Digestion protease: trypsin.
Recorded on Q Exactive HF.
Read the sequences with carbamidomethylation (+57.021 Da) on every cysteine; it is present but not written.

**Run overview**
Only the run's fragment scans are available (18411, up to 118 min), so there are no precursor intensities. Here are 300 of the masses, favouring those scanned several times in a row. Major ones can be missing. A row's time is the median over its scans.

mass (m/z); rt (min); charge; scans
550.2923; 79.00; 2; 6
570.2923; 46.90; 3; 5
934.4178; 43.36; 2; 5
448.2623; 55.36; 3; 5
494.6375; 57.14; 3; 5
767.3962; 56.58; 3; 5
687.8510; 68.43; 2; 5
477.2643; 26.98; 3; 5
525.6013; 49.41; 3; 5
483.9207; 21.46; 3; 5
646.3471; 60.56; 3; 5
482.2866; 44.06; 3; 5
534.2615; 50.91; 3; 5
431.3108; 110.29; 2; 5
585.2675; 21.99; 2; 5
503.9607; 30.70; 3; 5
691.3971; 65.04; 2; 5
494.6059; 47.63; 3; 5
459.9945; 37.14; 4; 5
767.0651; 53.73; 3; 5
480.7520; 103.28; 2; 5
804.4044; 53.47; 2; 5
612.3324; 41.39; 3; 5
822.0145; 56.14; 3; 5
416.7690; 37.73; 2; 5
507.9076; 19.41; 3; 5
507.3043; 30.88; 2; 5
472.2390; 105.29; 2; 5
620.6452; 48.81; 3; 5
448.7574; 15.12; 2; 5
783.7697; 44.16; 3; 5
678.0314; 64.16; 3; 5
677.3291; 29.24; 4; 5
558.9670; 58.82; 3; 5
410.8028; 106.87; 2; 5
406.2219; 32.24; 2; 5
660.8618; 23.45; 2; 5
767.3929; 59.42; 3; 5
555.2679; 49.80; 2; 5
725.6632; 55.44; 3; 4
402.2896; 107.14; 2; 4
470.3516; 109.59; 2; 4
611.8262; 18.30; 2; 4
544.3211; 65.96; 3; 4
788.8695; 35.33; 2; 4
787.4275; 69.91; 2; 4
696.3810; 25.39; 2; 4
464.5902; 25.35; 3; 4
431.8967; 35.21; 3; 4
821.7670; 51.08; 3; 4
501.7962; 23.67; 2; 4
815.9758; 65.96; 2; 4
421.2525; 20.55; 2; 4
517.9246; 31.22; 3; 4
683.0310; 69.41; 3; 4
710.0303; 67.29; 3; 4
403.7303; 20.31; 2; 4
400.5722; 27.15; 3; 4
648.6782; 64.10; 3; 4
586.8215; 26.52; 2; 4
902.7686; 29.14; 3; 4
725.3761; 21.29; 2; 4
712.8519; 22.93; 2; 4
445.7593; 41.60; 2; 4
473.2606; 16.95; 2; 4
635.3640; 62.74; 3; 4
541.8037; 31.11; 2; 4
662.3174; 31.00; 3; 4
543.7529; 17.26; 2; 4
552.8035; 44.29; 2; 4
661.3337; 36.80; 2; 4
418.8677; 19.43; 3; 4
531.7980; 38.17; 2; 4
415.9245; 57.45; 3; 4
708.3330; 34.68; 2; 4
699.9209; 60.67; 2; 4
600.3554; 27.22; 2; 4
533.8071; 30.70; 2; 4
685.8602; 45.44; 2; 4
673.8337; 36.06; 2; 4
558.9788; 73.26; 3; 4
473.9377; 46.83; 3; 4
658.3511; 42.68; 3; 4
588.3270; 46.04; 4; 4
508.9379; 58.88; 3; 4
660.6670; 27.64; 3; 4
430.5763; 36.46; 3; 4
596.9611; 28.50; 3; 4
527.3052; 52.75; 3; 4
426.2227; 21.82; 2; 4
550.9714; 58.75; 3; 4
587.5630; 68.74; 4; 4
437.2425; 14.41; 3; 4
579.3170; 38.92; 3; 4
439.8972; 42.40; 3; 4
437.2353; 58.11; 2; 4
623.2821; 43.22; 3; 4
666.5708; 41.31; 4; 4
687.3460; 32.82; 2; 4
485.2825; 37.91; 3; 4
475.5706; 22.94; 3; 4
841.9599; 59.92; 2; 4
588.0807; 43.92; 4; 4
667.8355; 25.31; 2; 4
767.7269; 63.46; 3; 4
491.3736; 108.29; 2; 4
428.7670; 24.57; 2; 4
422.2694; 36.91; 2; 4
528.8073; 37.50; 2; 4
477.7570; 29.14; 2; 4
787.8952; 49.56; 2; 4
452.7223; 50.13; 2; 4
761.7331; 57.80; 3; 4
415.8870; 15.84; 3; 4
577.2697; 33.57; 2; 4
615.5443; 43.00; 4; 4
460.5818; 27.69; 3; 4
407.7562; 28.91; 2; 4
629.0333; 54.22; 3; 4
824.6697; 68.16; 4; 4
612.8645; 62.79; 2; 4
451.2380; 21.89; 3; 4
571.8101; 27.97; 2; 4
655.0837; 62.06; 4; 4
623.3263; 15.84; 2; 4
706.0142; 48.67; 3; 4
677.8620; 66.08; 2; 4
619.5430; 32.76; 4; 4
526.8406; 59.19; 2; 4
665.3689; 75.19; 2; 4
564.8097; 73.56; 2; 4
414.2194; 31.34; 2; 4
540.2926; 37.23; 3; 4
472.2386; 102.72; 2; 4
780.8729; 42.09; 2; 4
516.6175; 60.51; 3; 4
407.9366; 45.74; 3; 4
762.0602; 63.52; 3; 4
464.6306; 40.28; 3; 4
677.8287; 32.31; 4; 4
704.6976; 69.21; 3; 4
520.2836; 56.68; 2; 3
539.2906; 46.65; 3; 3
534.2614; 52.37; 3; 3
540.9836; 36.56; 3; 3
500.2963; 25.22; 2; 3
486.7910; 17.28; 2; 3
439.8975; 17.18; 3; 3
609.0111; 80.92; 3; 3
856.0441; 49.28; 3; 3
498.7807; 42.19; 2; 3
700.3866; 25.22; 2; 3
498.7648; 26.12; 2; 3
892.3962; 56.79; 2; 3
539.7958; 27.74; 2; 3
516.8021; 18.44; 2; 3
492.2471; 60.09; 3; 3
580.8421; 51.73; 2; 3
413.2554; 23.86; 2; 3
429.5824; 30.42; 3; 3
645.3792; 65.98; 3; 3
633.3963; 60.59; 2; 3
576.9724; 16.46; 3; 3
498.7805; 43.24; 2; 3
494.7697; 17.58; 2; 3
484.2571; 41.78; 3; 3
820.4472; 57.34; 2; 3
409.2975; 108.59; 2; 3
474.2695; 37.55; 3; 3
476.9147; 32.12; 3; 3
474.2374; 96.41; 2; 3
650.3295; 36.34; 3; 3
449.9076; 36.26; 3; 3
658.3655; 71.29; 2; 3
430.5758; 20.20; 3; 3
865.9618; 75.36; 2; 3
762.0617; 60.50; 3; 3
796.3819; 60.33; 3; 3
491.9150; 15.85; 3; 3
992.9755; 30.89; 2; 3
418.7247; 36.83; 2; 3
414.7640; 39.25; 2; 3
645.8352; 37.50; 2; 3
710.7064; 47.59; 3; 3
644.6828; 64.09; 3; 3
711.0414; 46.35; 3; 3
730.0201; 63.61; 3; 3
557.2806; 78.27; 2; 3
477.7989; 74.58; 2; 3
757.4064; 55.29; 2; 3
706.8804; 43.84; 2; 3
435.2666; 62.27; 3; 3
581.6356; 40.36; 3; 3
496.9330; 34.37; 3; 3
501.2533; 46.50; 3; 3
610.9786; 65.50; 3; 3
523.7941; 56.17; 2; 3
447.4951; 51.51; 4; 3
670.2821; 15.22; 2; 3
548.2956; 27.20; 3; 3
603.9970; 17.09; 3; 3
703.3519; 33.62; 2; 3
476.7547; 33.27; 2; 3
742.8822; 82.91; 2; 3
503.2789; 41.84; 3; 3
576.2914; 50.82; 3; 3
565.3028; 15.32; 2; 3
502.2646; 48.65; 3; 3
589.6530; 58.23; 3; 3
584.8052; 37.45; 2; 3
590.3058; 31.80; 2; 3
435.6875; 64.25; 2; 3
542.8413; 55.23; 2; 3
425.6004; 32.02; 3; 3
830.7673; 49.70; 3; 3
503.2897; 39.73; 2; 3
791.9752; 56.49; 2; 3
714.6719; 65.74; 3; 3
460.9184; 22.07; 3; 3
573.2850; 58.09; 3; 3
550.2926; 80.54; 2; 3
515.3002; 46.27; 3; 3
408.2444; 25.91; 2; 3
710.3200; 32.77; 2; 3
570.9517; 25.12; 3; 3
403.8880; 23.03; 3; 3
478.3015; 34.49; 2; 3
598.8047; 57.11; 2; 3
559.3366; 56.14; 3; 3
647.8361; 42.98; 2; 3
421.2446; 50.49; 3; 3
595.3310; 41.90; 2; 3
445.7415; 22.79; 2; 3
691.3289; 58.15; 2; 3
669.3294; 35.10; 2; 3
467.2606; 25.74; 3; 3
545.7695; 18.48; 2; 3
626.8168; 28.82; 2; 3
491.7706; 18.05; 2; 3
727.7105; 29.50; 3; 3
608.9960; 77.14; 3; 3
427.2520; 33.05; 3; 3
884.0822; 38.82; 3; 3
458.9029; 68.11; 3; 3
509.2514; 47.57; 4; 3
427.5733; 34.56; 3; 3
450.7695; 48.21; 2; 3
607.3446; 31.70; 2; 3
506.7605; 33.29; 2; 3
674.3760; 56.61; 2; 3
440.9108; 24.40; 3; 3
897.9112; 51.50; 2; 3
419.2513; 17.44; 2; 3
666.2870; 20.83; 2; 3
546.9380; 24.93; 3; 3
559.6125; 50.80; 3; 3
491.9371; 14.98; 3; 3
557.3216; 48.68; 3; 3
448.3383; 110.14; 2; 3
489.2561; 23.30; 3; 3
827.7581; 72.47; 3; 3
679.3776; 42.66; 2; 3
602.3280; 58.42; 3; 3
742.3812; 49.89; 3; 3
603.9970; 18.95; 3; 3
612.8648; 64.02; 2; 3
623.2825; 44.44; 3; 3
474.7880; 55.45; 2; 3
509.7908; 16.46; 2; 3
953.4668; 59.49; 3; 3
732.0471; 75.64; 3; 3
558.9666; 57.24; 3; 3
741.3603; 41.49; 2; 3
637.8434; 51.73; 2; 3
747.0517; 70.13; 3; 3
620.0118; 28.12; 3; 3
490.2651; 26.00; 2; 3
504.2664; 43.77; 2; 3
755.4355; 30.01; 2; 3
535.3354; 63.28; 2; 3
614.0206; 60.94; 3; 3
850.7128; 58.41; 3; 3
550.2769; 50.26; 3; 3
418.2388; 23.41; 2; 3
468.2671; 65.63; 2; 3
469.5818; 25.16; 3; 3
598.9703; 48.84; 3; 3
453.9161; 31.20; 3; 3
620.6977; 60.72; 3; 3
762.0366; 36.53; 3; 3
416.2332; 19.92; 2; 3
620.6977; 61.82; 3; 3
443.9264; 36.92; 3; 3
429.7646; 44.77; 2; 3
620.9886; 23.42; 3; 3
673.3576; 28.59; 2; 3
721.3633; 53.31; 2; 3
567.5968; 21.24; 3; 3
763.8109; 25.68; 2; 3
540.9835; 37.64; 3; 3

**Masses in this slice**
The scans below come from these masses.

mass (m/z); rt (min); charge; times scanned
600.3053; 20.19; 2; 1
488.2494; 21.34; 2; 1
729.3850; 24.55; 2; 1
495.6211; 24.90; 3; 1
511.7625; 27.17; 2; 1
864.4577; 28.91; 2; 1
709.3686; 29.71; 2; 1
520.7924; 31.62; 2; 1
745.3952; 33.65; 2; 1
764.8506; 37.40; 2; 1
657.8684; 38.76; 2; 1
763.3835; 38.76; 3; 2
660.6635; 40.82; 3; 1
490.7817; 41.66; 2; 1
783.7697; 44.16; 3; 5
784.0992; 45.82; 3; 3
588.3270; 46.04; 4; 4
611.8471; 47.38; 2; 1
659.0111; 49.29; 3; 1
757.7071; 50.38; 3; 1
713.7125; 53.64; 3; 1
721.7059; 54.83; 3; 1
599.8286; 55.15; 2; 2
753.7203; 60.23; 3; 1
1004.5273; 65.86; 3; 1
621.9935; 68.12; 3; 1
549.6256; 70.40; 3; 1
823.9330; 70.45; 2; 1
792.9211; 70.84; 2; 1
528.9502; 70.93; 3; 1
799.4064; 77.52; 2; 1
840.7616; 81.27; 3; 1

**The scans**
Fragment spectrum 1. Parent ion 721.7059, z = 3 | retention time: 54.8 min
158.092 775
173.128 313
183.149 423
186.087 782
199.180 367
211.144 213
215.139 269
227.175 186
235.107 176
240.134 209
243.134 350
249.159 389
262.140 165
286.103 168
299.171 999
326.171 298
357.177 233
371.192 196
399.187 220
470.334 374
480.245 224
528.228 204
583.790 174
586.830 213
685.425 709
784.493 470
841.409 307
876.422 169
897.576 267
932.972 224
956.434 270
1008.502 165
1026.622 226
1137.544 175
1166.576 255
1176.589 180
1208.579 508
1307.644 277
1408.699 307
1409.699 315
Candidate: NALLENVTVAEDGKIDFADK as its M+1 isotope - 55%; alternatively NALLEN(deam)VTVAEDGKIDFADK - 35%
The extra dalton could be deamidation or an isotope peak.
Peak identities (top candidate):
mz,ion
299.171,b3
186.087,b2
158.092,a2
1208.579,y11
1409.699,y13 M+1
1408.699,y13
1307.644,y12
357.177,LEN internal
480.245,y4
1137.544,y10
1008.502,y9
262.140,y2

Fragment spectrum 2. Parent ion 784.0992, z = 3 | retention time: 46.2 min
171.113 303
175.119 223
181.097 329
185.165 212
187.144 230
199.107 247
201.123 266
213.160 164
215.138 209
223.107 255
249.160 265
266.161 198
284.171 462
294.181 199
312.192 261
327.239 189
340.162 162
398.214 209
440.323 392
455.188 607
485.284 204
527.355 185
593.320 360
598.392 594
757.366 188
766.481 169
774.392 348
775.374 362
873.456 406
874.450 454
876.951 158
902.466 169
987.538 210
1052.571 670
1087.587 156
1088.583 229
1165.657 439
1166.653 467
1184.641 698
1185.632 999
Candidate: KVVISAPAGNDLPTIVYN(deam)VNHK - 75%; alternatively KVVISAPAGNDLPTIVYNVN(deam)HK - 5%; alternatively something unlisted - 20%
Positional isomers that this scan does not fully resolve.
Peak identities (top candidate):
mz,ion
1185.632,y10
1052.571,b11
455.188,PAGND internal
598.392,b6
1166.653,b12 M+1
284.171,y2
874.450,y7
1165.657,b12
440.323,b4
775.374,y6
593.320,y10++
181.097,PT-H2O internal
171.113,PT-CO internal
201.123,IS internal
312.192,LPT internal
199.107,PT internal
187.144,TI-CO internal
1088.583,y9
185.165,VI-CO internal
215.138,TI internal
398.214,y3
294.181,LPT-H2O internal
266.161,y2-H2O
327.239,b3
527.355,b5
766.481,b8
213.160,VI internal
340.162,PAGN internal
876.951,y16++

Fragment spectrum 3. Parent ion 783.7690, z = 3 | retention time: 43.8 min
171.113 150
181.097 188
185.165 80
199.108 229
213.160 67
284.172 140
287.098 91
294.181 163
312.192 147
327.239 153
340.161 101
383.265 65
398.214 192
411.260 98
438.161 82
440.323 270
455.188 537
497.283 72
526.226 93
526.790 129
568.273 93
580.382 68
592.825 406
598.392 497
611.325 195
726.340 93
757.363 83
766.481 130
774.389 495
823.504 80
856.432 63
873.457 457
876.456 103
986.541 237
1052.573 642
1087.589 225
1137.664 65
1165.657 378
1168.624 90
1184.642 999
Candidate: KVVISAPAGNDLPTIVYNVNHK - 99%
Peak identities:
mz,ion
1184.642,y10
1052.573,b11
455.188,PAGND internal
598.392,b6
774.389,y6
873.457,y7
592.825,y10++
1165.657,b12
440.323,b4
986.541,y8
199.108,PT internal
1087.589,y9
611.325,y5
398.214,y3
181.097,PT-H2O internal
294.181,LPT-H2O internal
327.239,b3
171.113,PT-CO internal
312.192,LPT internal
284.172,y2
766.481,b8
526.790,b11++
876.456,y16++
340.161,PAGN internal
411.260,PTIV internal
568.273,PAGNDL internal
287.098,GND internal
757.363,y6-NH3
823.504,b9
185.165,VI-CO internal
497.283,y4
580.382,b6-H2O
213.160,VI internal
1137.664,a12
856.432,y7-NH3

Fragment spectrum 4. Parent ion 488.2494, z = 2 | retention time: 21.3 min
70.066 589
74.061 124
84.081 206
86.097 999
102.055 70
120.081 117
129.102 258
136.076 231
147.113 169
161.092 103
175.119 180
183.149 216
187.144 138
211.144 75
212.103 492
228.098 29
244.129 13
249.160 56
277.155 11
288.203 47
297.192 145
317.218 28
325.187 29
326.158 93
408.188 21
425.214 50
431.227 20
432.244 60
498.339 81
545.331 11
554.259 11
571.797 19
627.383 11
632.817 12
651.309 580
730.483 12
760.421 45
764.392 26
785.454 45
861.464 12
Candidate: GGPLPESYR - 99%
Peak identities:
mz,ion
86.097,imm L/I
70.066,imm P
651.309,y5
212.103,b3
136.076,imm Y
183.149,PL-CO internal
175.119,y1
297.192,a4
326.158,y5++
211.144,PL internal
102.055,imm E
425.214,y3
325.187,b4
764.392,y6
408.188,y3-NH3
431.227,y7++
554.259,y4

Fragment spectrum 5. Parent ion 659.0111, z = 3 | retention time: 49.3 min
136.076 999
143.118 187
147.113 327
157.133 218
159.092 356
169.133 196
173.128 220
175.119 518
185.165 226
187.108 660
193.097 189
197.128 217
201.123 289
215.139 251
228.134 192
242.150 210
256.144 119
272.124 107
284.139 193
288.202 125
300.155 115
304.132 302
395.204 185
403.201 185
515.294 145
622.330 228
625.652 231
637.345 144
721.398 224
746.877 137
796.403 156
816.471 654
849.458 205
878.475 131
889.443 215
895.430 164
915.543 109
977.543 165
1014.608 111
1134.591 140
Candidate: VPWVDDKGEVQVNIGYR as its M+1 isotope - 99%
Peak identities:
mz,ion
136.076,imm Y
175.119,y1
159.092,imm W
625.652,y16+++
622.330,y5
721.398,y6
197.128,b2
889.443,y15++
849.458,y7
169.133,a2
395.204,y3
796.403,y14++
1134.591,y10
746.877,y13++

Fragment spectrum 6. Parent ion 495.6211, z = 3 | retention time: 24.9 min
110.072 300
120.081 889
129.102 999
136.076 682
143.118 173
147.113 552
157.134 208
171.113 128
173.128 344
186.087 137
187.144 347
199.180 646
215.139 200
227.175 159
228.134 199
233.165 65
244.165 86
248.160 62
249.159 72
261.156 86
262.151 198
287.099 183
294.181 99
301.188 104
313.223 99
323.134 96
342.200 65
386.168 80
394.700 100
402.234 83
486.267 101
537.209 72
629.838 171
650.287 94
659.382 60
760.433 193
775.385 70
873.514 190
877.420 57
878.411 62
Candidate: IIN(deam)GNVLTGRPTTK - 90%; alternatively IINGN(deam)VLTGRPTTK - 5%
Positional isomers that this scan does not fully resolve.
Peak identities (top candidate):
mz,ion
129.102,y1-H2O
199.180,a2
147.113,y1
760.433,y7
873.514,y8
287.099,N(deam)GN internal
629.838,y12++
227.175,b2
386.168,N(deam)GNV internal
342.200,b3
248.160,y2
659.382,y6

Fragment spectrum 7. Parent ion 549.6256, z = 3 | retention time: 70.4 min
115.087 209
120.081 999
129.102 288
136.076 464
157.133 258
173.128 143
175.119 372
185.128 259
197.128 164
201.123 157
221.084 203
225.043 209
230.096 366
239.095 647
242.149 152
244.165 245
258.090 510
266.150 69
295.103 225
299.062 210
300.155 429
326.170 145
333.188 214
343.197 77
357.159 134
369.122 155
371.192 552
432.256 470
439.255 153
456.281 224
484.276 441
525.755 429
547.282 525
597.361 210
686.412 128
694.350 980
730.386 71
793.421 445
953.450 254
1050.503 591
Candidate: IAGELIPCVFDVSAR - 99%
Peak identities:
mz,ion
120.081,imm F
694.350,y6
1050.503,y9
371.192,b4
547.282,y5
258.090,PC internal
432.256,y4
793.421,y7
484.276,b5
300.155,GEL internal
525.755,y9++
175.119,y1
230.096,PC-CO internal
185.128,b2
157.133,a2
953.450,y8
456.281,a5
333.188,y3
597.361,b6
242.149,b3
357.159,PCV internal
343.197,a4

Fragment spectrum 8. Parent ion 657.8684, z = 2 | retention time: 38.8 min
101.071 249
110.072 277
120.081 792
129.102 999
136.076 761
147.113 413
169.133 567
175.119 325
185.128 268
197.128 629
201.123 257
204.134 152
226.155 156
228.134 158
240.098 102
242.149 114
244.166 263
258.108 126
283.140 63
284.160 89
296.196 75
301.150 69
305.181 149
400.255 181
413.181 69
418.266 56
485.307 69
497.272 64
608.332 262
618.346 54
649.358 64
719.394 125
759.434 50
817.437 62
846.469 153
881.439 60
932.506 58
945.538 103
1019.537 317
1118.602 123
Candidate: VPVSNVTEALTGK - 99%
Peak identities:
mz,ion
129.102,y1-H2O
197.128,b2
169.133,a2
147.113,y1
1019.537,y10
608.332,y12++
400.255,y4-H2O
204.134,y2
305.181,y3
719.394,y7
1118.602,y11
284.160,PVS internal
296.196,b3
301.150,VSN internal
649.358,p-NH3++
497.272,b5
283.140,VSN-H2O internal
932.506,y9
418.266,y4
618.346,y6

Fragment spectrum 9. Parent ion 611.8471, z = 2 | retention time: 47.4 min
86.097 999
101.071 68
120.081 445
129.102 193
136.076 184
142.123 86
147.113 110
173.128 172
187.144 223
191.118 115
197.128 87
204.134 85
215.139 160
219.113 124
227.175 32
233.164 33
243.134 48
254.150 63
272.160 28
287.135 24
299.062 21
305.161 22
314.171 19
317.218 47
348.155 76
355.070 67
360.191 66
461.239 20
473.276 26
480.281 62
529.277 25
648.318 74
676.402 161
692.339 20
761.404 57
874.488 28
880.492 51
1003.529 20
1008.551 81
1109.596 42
Candidate: ITGAGFPVYIGK - 99%
Peak identities:
mz,ion
86.097,imm L/I
120.081,imm F
187.144,a2
129.102,y1-H2O
136.076,imm Y
676.402,y6
215.139,b2
147.113,y1
197.128,b2-H2O
204.134,y2
1008.551,y10
360.191,PVY internal
254.150,b3-H2O
480.281,y4
880.492,y8
317.218,y3
1109.596,y11
272.160,b3
473.276,PVYI internal
529.277,b6-H2O
287.135,TGAG internal

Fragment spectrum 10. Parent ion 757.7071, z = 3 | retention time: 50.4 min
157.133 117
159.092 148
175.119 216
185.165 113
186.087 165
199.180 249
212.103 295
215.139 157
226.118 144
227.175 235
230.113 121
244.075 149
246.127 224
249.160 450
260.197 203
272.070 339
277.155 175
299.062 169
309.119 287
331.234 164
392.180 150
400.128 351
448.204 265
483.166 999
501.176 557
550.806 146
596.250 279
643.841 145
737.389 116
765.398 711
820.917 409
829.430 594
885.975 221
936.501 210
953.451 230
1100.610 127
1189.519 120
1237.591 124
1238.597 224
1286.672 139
Candidate: (pyro)-QCQTLQGSVADAEQRGEVALK - 90%
Peak identities:
mz,ion
483.166,b4-H2O
765.398,y15++
829.430,y16++
501.176,b4
820.917,y16-NH3++
400.128,b3
272.070,b2
212.103,QT-H2O internal
596.250,b5-H2O
885.975,y17++
936.501,y18++
260.197,y2
186.087,QG internal
331.234,y3
215.139,TL internal
244.075,a2
550.806,y10++
643.841,y12++
1286.672,y12
1100.610,y10
230.113,QT internal

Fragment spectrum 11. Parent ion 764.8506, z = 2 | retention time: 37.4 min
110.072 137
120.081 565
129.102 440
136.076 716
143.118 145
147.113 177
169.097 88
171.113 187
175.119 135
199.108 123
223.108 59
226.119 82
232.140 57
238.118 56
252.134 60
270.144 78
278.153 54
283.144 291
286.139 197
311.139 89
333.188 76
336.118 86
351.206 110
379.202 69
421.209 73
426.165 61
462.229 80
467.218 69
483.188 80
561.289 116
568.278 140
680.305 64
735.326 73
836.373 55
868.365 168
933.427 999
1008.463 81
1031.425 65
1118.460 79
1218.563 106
Candidate: FYDGLPTTGDETGR - 99%
Peak identities:
mz,ion
933.427,y9
136.076,imm Y
120.081,imm F
283.144,a2
286.139,DGL internal
171.113,GL internal
143.118,GL-CO internal
175.119,y1
199.108,PT internal
1218.563,y12
311.139,b2
336.118,YDG internal
462.229,y4
483.188,b4
333.188,y3
735.326,y7
467.218,y9++
426.165,b3
232.140,y2
836.373,y8

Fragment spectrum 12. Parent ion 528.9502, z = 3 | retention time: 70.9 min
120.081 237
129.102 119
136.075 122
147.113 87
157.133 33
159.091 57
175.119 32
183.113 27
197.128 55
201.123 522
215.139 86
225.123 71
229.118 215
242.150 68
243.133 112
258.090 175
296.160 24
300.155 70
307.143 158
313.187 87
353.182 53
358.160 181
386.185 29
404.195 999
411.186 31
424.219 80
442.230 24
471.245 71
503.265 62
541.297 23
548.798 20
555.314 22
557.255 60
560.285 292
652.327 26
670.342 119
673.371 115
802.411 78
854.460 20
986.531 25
Candidate: DLEIQALELGVPCK - 99%
Peak identities:
mz,ion
404.195,y3
201.123,a2
560.285,y5
229.118,b2
358.160,b3
258.090,PC internal
307.143,y2
129.102,y1-H2O
670.342,b6
673.371,y6
243.133,LE internal
313.187,IQA internal
147.113,y1
215.139,LE-CO internal
802.411,y7
225.123,LE-H2O internal
471.245,b4
300.155,ELG internal
242.150,IQ internal
503.265,y4
197.128,VP internal
386.185,y3-H2O
652.327,b6-H2O
986.531,y9
442.230,EIQA internal
548.798,y10-H2O++

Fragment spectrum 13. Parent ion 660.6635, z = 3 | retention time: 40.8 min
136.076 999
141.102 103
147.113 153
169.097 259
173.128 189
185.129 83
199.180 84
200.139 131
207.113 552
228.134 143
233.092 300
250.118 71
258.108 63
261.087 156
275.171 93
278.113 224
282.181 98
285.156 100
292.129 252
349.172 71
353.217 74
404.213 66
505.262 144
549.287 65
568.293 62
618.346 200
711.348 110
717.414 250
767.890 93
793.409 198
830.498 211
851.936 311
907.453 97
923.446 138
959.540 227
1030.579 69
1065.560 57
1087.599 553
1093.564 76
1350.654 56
Candidate: YNPALAEEGKNPFSLDSK - 99%
Peak identities:
mz,ion
136.076,imm Y
851.936,y16++
278.113,b2
793.409,y7
261.087,b2-NH3
147.113,y1
711.348,y13++
282.181,PAL internal
907.453,y8
767.890,y14++
353.217,PALA internal
349.172,y3
250.118,a2
549.287,y5
568.293,y16+++
1350.654,y12

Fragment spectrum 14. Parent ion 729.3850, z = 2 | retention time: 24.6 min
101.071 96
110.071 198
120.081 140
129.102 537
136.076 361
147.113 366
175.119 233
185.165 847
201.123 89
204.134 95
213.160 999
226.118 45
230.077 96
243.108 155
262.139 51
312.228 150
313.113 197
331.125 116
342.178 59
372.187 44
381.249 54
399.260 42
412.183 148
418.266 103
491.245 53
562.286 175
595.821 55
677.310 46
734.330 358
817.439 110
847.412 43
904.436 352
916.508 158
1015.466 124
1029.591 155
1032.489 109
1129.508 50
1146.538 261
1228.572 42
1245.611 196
Candidate: IVVNQGLGDATQDK - 99%
Peak identities:
mz,ion
213.160,b2
185.165,a2
129.102,y1-H2O
147.113,y1
734.330,y7
904.436,y9
1146.538,y11
1245.611,y12
562.286,y5
243.108,NQ internal
312.228,b3
1015.466,y10-NH3
1032.489,y10
101.071,imm Q
342.178,VNQ internal
491.245,y4
262.139,y2
1129.508,y11-NH3
677.310,y6
372.187,y3-H2O
847.412,y8
1228.572,y12-NH3

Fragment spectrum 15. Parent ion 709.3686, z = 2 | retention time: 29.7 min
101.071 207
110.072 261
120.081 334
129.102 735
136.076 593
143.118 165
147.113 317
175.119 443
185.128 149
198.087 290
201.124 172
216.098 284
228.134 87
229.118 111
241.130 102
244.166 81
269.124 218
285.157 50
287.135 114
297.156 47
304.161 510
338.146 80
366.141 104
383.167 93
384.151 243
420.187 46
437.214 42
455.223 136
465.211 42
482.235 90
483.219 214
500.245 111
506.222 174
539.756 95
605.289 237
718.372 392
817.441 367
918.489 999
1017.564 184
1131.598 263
Candidate: GGTANVTVIVSDER - 98%
Peak identities:
mz,ion
918.489,y8
304.161,y2
175.119,y1
718.372,y6
817.441,y7
198.087,b3-H2O
216.098,b3
1131.598,y10
384.151,b5-NH3
605.289,y5
269.124,b4-H2O
483.219,b6-NH3
1017.564,y9
506.222,y4
201.124,VT internal
287.135,b4
500.245,b6
383.167,b5-H2O
482.235,b6-H2O
285.157,ANV internal

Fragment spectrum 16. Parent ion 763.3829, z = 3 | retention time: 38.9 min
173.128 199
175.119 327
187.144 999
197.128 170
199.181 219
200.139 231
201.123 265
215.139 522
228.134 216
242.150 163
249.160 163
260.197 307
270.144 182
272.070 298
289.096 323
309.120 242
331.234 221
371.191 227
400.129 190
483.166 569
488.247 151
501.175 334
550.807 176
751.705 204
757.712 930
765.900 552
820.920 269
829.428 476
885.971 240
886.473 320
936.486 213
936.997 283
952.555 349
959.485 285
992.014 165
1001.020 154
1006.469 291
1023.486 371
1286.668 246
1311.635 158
Relative to scan 10, this peptide measures about 17.03 Da heavier. Recurring here: scan 10's y2, y3, y10++, y12, y16++, y17++ and y18++. Moved by the same mass: that scan's b2 to 289.096.
Candidate: QCQTLQGSVADAEQRGEVALK - 90%
Peak identities:
mz,ion
757.712,p-NH3+++
829.428,y16++
501.175,b4-NH3
289.096,b2
886.473,y17++ M+1
260.197,y2
272.070,b2-NH3
1006.469,b19-NH3++
820.920,y16-NH3++
1286.668,y12
885.971,y17++
331.234,y3
936.486,y18++
400.129,b3-NH3
550.807,y10++
992.014,y19-NH3++

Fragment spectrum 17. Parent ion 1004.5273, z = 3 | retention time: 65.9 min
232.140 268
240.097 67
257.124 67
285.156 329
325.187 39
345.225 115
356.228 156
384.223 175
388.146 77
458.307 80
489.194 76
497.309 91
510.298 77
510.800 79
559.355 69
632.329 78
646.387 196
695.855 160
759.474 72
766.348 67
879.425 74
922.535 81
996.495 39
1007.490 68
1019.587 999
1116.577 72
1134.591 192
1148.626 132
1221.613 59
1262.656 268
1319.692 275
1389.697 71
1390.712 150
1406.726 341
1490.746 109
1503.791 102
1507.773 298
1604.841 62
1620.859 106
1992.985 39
Candidate: VANVIQGHDSIQQLTSGNEPYLSTLIGR as its M+1 isotope - 90%
Peak identities:
mz,ion
1019.587,y9
1406.726,y13
285.156,b3
1507.773,y14
1319.692,y12
232.140,y2
1262.656,b12
646.387,y6
1134.591,b11
384.223,b4
695.855,b13++
356.228,a4
1390.712,b13
1148.626,y10
345.225,y3
1490.746,y14-NH3
1620.859,y15
1503.791,b14
497.309,b5
922.535,y8
458.307,y4
510.800,y9++ M+1
510.298,y9++
388.146,SGNE internal
1116.577,b11-H2O
759.474,y7
1389.697,y13-NH3
559.355,y5
257.124,QQ internal
1604.841,b15
996.495,b19++

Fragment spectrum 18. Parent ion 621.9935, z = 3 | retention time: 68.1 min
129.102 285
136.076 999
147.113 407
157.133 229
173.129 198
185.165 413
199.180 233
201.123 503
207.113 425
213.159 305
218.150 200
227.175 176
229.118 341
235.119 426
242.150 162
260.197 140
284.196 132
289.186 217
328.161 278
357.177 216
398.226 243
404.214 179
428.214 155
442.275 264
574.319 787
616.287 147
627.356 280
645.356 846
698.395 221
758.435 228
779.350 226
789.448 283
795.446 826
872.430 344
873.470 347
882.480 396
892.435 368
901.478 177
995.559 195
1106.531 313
Candidate: AYPHFYLVDLAGLDAAK - 99%
Peak identities:
mz,ion
136.076,imm Y
645.356,y7
574.319,y6
201.123,y2-NH3
235.119,PH internal
207.113,a2
185.165,LV-CO internal
147.113,y1
892.435,b7
873.470,y9
229.118,DL internal
1106.531,b9
213.159,LV internal
129.102,y1-H2O
758.435,y8
779.350,b6
289.186,y3
357.177,DLAG internal
218.150,y2
404.214,y4
242.150,LAG internal
616.287,b5

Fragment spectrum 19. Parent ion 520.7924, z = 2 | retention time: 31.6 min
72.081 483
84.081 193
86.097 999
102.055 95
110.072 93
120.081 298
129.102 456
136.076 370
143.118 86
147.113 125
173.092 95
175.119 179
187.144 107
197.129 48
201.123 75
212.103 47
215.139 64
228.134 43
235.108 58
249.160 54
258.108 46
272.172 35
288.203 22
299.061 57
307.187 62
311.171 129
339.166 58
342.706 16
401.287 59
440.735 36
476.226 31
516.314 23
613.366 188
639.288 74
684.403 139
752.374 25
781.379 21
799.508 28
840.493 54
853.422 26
Candidate: EAGVAPDLIR - 99%
Peak identities:
mz,ion
86.097,imm L/I
72.081,imm V
613.366,y5
175.119,y1
684.403,y6
102.055,a1
173.092,a2
307.187,y5++
401.287,y3
339.166,b4-H2O
840.493,y8
258.108,b3
228.134,AGV internal
516.314,y4
288.203,y2
342.706,y6++

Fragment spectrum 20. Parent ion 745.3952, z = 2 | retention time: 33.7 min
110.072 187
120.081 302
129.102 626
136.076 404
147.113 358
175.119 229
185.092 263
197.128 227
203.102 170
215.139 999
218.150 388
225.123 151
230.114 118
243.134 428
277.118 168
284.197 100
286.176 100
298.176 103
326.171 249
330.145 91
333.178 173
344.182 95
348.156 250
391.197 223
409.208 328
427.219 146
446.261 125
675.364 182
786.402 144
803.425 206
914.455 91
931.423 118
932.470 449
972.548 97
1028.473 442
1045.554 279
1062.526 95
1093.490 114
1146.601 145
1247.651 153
Candidate: no reliable match

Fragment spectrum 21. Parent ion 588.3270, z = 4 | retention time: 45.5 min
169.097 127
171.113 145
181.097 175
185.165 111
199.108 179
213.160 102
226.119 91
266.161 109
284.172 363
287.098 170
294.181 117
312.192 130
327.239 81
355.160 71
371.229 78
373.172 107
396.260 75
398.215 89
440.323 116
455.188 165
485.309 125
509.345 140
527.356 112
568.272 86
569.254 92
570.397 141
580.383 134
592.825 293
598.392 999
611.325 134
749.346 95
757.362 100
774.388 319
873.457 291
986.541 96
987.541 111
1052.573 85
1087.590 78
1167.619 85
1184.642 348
Candidate: KVVISAPAGNDLPTIVYNVNHK as its M+1 isotope - 75%; alternatively KVVISAPAGN(deam)DLPTIVYNVNHK - 10%; alternatively something unlisted - 15%
The extra dalton could be deamidation or an isotope peak.
Peak identities (top candidate):
mz,ion
598.392,b6
284.172,y2
1184.642,y10
774.388,y6
592.825,y10++
873.457,y7
199.108,PT internal
181.097,PT-H2O internal
287.098,GND internal
455.188,PAGND internal
171.113,PT-CO internal
570.397,a6
509.345,b5-H2O
580.383,b6-H2O
611.325,y5
312.192,LPT internal
169.097,AP internal
294.181,LPT-H2O internal
440.323,b4
527.356,b5
185.165,VI-CO internal
987.541,y8 M+1
266.161,y2-H2O
213.160,VI internal
757.362,y6-NH3
986.541,y8
226.119,PAG internal
398.215,y3
568.272,PAGNDL internal
1167.619,y10-NH3
1052.573,b11
327.239,b3
1087.590,y9
371.229,VISA internal

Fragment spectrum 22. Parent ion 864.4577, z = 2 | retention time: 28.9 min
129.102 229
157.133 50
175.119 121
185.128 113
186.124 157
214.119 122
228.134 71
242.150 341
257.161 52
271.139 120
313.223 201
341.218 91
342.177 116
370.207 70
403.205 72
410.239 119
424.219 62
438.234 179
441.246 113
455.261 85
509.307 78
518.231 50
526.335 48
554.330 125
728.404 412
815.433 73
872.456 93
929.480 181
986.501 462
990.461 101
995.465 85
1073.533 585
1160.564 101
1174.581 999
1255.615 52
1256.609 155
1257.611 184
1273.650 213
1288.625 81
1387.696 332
Candidate: IAGVNVTSGGGSPGGGATIR - 99%
Peak identities:
mz,ion
1174.581,y14
1073.533,y13
986.501,y12
728.404,y8
242.150,b3
1387.696,y16
1273.650,y15
313.223,a4
929.480,y11
438.234,b5-NH3
186.124,VN-CO internal
554.330,b6
214.119,VN internal
175.119,y1
271.139,GVN internal
342.177,AGVN internal
185.128,b2
872.456,y10
341.218,b4
455.261,b5
815.433,y9
228.134,AGV internal
370.207,GVNV internal
157.133,a2
526.335,a6

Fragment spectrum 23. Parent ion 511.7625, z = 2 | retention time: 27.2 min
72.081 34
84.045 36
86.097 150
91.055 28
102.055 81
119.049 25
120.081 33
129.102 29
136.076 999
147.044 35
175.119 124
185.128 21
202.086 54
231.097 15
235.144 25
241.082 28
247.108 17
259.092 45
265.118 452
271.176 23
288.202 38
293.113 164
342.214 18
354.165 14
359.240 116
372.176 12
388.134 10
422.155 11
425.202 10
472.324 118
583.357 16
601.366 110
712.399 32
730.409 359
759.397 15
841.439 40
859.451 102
Candidate: YEEEIALR - 99%
Peak identities:
mz,ion
136.076,imm Y
265.118,a2
730.409,y6
293.113,b2
86.097,imm L/I
175.119,y1
472.324,y4
359.240,y3
601.366,y5
859.451,y7
102.055,imm E
259.092,EE internal
841.439,y7-H2O
288.202,y2
84.045,imm E-H2O
712.399,y6-H2O
241.082,EE-H2O internal
271.176,y2-NH3
185.128,IA internal
342.214,y3-NH3
583.357,y5-H2O
231.097,EE-CO internal
354.165,EEI-H2O internal
372.176,EEI internal
422.155,b3
388.134,EEE internal

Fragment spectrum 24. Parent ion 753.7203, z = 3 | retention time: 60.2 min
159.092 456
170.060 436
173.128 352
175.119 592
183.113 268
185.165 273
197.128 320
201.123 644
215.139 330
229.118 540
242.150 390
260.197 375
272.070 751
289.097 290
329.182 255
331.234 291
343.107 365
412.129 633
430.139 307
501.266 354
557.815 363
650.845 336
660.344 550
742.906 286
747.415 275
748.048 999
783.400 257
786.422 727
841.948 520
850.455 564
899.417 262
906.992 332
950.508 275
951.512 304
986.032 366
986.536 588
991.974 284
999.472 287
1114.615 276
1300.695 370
Candidate: QCASLQSAIADAEQRGELALK - 99%
Peak identities:
mz,ion
748.048,p-NH3+++
272.070,b2-NH3
786.422,y15++
201.123,SL internal
986.536,y19++ M+1
850.455,y16++
841.948,y16-NH3++
242.150,LQ internal
260.197,y2
1300.695,y12
986.032,y19++
343.107,b3-NH3
557.815,y10++
173.128,SL-CO internal
650.845,y12++
906.992,y17++
430.139,b4-NH3
331.234,y3
289.097,b2
742.906,y14++
991.974,b19-NH3++
1114.615,y10
950.508,y18++
183.113,SL-H2O internal
899.417,b17-H2O++
329.182,SLQ internal

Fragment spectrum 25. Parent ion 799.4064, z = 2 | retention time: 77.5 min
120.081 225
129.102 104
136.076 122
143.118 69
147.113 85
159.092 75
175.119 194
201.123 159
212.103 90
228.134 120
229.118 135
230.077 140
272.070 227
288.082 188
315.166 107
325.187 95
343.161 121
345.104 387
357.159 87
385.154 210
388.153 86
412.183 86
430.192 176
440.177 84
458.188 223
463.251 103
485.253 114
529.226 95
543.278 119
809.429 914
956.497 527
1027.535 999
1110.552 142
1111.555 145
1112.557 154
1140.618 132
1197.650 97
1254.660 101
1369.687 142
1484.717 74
Candidate: IDDGGIAFPNIFYR - 99%
Peak identities:
mz,ion
1027.535,y8
809.429,y6
956.497,y7
345.104,DDGG internal
120.081,imm F
458.188,b5
175.119,y1
288.082,DDG internal
430.192,a5
201.123,a2
1369.687,y12
230.077,DGG internal
229.118,b2
1140.618,y9
136.076,imm Y
343.161,DGGI internal
228.134,NI internal
485.253,y3
1254.660,y11
1197.650,y10
325.187,PNI internal
212.103,PN internal
440.177,b5-H2O
1484.717,y13

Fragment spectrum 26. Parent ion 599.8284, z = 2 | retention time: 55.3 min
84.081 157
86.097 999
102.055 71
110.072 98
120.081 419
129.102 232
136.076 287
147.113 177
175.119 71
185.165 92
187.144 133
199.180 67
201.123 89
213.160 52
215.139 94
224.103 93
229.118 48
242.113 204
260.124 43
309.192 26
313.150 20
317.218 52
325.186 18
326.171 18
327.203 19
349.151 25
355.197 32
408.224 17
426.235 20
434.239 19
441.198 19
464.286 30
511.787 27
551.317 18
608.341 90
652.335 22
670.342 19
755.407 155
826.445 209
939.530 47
Candidate: GTTLAFGSFGIK - 99%
Peak identities:
mz,ion
86.097,imm L/I
120.081,imm F
129.102,y1-H2O
826.445,y8
242.113,b3-H2O
147.113,y1
84.081,imm K-NH3
755.407,y7
187.144,TL-CO internal
215.139,TL internal
608.341,y6
317.218,y3
939.530,y9
260.124,b3
355.197,b4-H2O
464.286,y4
511.787,y10-H2O++
349.151,GSFG internal
426.235,b5-H2O
551.317,y5

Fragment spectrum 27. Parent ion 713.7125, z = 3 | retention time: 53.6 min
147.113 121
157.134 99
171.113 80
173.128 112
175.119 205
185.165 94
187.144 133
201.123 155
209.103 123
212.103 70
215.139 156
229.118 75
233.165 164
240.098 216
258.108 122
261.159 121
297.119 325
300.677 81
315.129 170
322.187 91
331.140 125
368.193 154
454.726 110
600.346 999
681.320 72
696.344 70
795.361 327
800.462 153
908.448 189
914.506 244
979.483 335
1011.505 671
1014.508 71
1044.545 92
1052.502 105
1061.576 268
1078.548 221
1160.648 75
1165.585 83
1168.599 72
Candidate: AHLTEENLAVFNSLPTGVAR - 99%
Peak identities:
mz,ion
600.346,y6
979.483,b9
795.361,b7
1061.576,y10
914.506,y9
1078.548,b10
175.119,y1
908.448,b8
215.139,LT internal
201.123,SL internal
800.462,y8
187.144,LT-CO internal
209.103,b2
173.128,SL-CO internal
454.726,b8++
1044.545,y10-NH3
322.187,b3
300.677,y6++
171.113,AV internal
1160.648,y11
681.320,b6

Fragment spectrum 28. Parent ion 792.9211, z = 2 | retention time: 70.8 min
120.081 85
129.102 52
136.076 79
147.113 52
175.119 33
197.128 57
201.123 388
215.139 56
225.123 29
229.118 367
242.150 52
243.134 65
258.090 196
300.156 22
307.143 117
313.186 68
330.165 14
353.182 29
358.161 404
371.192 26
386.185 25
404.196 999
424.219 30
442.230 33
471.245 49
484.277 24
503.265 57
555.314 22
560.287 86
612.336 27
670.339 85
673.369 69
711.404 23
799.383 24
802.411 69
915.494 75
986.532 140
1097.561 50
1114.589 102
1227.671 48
The same neutral mass as scan 12, at another charge and at about the same time. Recurring here: scan 12's y1, y2, y3, y4, y5, y6, y7 and y9.
Candidate: DLEIQALELGVPCK - 99%
Peak identities:
mz,ion
404.196,y3
358.161,b3
201.123,a2
229.118,b2
258.090,PC internal
986.532,y9
307.143,y2
1114.589,y10
560.287,y5
670.339,b6
915.494,y8
802.411,y7
673.369,y6
313.186,IQA internal
243.134,LE internal
503.265,y4
197.128,VP internal
215.139,LE-CO internal
129.102,y1-H2O
147.113,y1
242.150,IQ internal
1097.561,y10-NH3
471.245,b4
1227.671,y11
442.230,EIQA internal
353.182,EIQ-H2O internal
225.123,LE-H2O internal
371.192,EIQ internal
386.185,y3-H2O
484.277,LEIQ internal
300.156,ELG internal
330.165,a3

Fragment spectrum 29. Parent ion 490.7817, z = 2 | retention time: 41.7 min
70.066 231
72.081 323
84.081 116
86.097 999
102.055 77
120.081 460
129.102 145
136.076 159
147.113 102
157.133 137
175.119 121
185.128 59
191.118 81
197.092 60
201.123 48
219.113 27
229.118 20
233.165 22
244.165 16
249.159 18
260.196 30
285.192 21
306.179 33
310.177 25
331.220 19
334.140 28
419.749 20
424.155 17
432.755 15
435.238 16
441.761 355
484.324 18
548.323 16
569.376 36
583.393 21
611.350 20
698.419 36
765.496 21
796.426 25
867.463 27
Candidate: LAFIM(ox)ELK - 35%; alternatively LAYIMELK - 20%; alternatively something unlisted - 45%
Another sequence also explains some of the peaks.
Peak identities (top candidate):
mz,ion
86.097,imm L/I
120.081,imm F
129.102,y1-H2O
157.133,a2
84.081,imm K-NH3
147.113,y1
191.118,AF-CO internal
102.055,imm E
185.128,b2
260.196,y2
219.113,AF internal
867.463,y7
796.426,y6

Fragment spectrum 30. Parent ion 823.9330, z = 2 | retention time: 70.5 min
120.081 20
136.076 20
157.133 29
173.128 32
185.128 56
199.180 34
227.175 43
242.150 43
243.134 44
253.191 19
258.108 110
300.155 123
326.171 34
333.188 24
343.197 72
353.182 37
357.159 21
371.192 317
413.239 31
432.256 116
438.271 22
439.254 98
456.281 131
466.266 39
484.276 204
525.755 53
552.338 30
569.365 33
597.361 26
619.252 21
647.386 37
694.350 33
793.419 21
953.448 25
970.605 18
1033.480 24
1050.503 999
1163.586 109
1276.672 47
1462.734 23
The same neutral mass as scan 7, at another charge and at about the same time. The peaks in common include that scan's b6, y3, y4, y6, y7, y8, y9 and y9++.
Candidate: IAGELIPCVFDVSAR - 99%
Peak identities:
mz,ion
1050.503,y9
371.192,b4
484.276,b5
456.281,a5
300.155,GEL internal
432.256,y4
258.108,AGE internal
1163.586,y10
343.197,a4
185.128,b2
525.755,y9++
1276.672,y11
243.134,EL internal
227.175,LI internal
242.150,b3
466.266,b5-H2O
353.182,b4-H2O
199.180,LI-CO internal
569.365,a6
694.350,y6
413.239,GELI internal
157.133,a2
597.361,b6
953.448,y8
1033.480,y9-NH3
333.188,y3
1462.734,y13
357.159,PCV internal
619.252,PCVFD internal
793.419,y7
120.081,imm F

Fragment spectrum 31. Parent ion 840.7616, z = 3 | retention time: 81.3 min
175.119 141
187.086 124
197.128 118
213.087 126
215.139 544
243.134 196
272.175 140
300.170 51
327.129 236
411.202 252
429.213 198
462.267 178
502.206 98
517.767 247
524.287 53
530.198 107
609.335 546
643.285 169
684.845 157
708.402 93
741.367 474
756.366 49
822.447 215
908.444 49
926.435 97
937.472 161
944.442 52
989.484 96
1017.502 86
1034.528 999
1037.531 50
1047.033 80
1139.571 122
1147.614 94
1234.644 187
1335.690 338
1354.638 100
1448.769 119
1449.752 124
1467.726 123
Candidate: ELWLYDNHITSLPDNVFSSLR as its M+1 isotope - 99%
Peak identities:
mz,ion
1034.528,y9
609.335,y5
215.139,a2
1335.690,y12
411.202,b3-H2O
517.767,y9++
327.129,PDN internal
822.447,y7
429.213,b3
243.134,b2
1234.644,y11
462.267,y4
937.472,y8
175.119,y1
272.175,LW-CO internal
213.087,PD internal
1467.726,b12-H2O
1448.769,y13
530.198,YDNH internal
1354.638,b11-H2O
989.484,y17++
1147.614,y10
708.402,y6
1017.502,y9-NH3
524.287,b4-H2O
300.170,LW internal

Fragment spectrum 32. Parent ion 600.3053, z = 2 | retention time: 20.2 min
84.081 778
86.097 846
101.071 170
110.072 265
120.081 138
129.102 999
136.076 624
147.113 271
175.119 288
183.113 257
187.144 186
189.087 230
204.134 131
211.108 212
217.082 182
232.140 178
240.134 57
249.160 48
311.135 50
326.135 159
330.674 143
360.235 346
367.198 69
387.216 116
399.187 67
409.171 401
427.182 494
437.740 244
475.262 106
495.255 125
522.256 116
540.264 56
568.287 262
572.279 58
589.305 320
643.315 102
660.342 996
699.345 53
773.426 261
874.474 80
Candidate: (pyro)-QVDTLANDKGR - 99%
Peak identities:
mz,ion
660.342,y6
86.097,imm L/I
84.081,imm K-NH3
427.182,b4
409.171,b4-H2O
360.235,y3
589.305,y5
175.119,y1
773.426,y7
183.113,a2
437.740,y8++
189.087,DT-CO internal
211.108,b2
217.082,DT internal
232.140,y2
101.071,imm Q
326.135,b3
330.674,y6++
495.255,y9++
387.216,y7++
522.256,b5-H2O
475.262,y4
643.315,y6-NH3
874.474,y8
399.187,a4
572.279,y5-NH3
540.264,b5

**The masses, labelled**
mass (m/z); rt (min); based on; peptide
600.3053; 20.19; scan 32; (pyro)-QVDTLANDKGR
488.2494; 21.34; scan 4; GGPLPESYR
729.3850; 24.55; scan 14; IVVNQGLGDATQDK
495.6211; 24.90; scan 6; IIN(deam)GNVLTGRPTTK (site uncertain)
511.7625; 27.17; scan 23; YEEEIALR
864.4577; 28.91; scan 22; IAGVNVTSGGGSPGGGATIR
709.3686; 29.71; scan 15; GGTANVTVIVSDER
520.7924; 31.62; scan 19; EAGVAPDLIR
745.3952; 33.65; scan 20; unknown
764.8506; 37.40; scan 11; FYDGLPTTGDETGR
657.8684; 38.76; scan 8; VPVSNVTEALTGK
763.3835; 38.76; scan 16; QCQTLQGSVADAEQRGEVALK
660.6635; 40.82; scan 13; YNPALAEEGKNPFSLDSK
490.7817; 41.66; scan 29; LAFIM(ox)ELK (only a guess)
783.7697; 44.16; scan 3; KVVISAPAGNDLPTIVYNVNHK
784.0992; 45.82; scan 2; KVVISAPAGNDLPTIVYN(deam)VNHK (uncertain)
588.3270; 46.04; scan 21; KVVISAPAGNDLPTIVYNVNHK as its M+1 isotope (uncertain)
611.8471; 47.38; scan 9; ITGAGFPVYIGK
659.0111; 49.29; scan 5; VPWVDDKGEVQVNIGYR as its M+1 isotope
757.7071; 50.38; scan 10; (pyro)-QCQTLQGSVADAEQRGEVALK
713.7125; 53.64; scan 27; AHLTEENLAVFNSLPTGVAR
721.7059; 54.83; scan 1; NALLENVTVAEDGKIDFADK as its M+1 isotope (uncertain)
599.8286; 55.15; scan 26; GTTLAFGSFGIK
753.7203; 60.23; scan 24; QCASLQSAIADAEQRGELALK
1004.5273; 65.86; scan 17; VANVIQGHDSIQQLTSGNEPYLSTLIGR as its M+1 isotope
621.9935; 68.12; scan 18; AYPHFYLVDLAGLDAAK
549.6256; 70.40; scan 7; IAGELIPCVFDVSAR
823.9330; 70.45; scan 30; IAGELIPCVFDVSAR
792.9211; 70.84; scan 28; DLEIQALELGVPCK
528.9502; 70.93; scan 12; DLEIQALELGVPCK
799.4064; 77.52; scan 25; IDDGGIAFPNIFYR
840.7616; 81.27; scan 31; ELWLYDNHITSLPDNVFSSLR as its M+1 isotope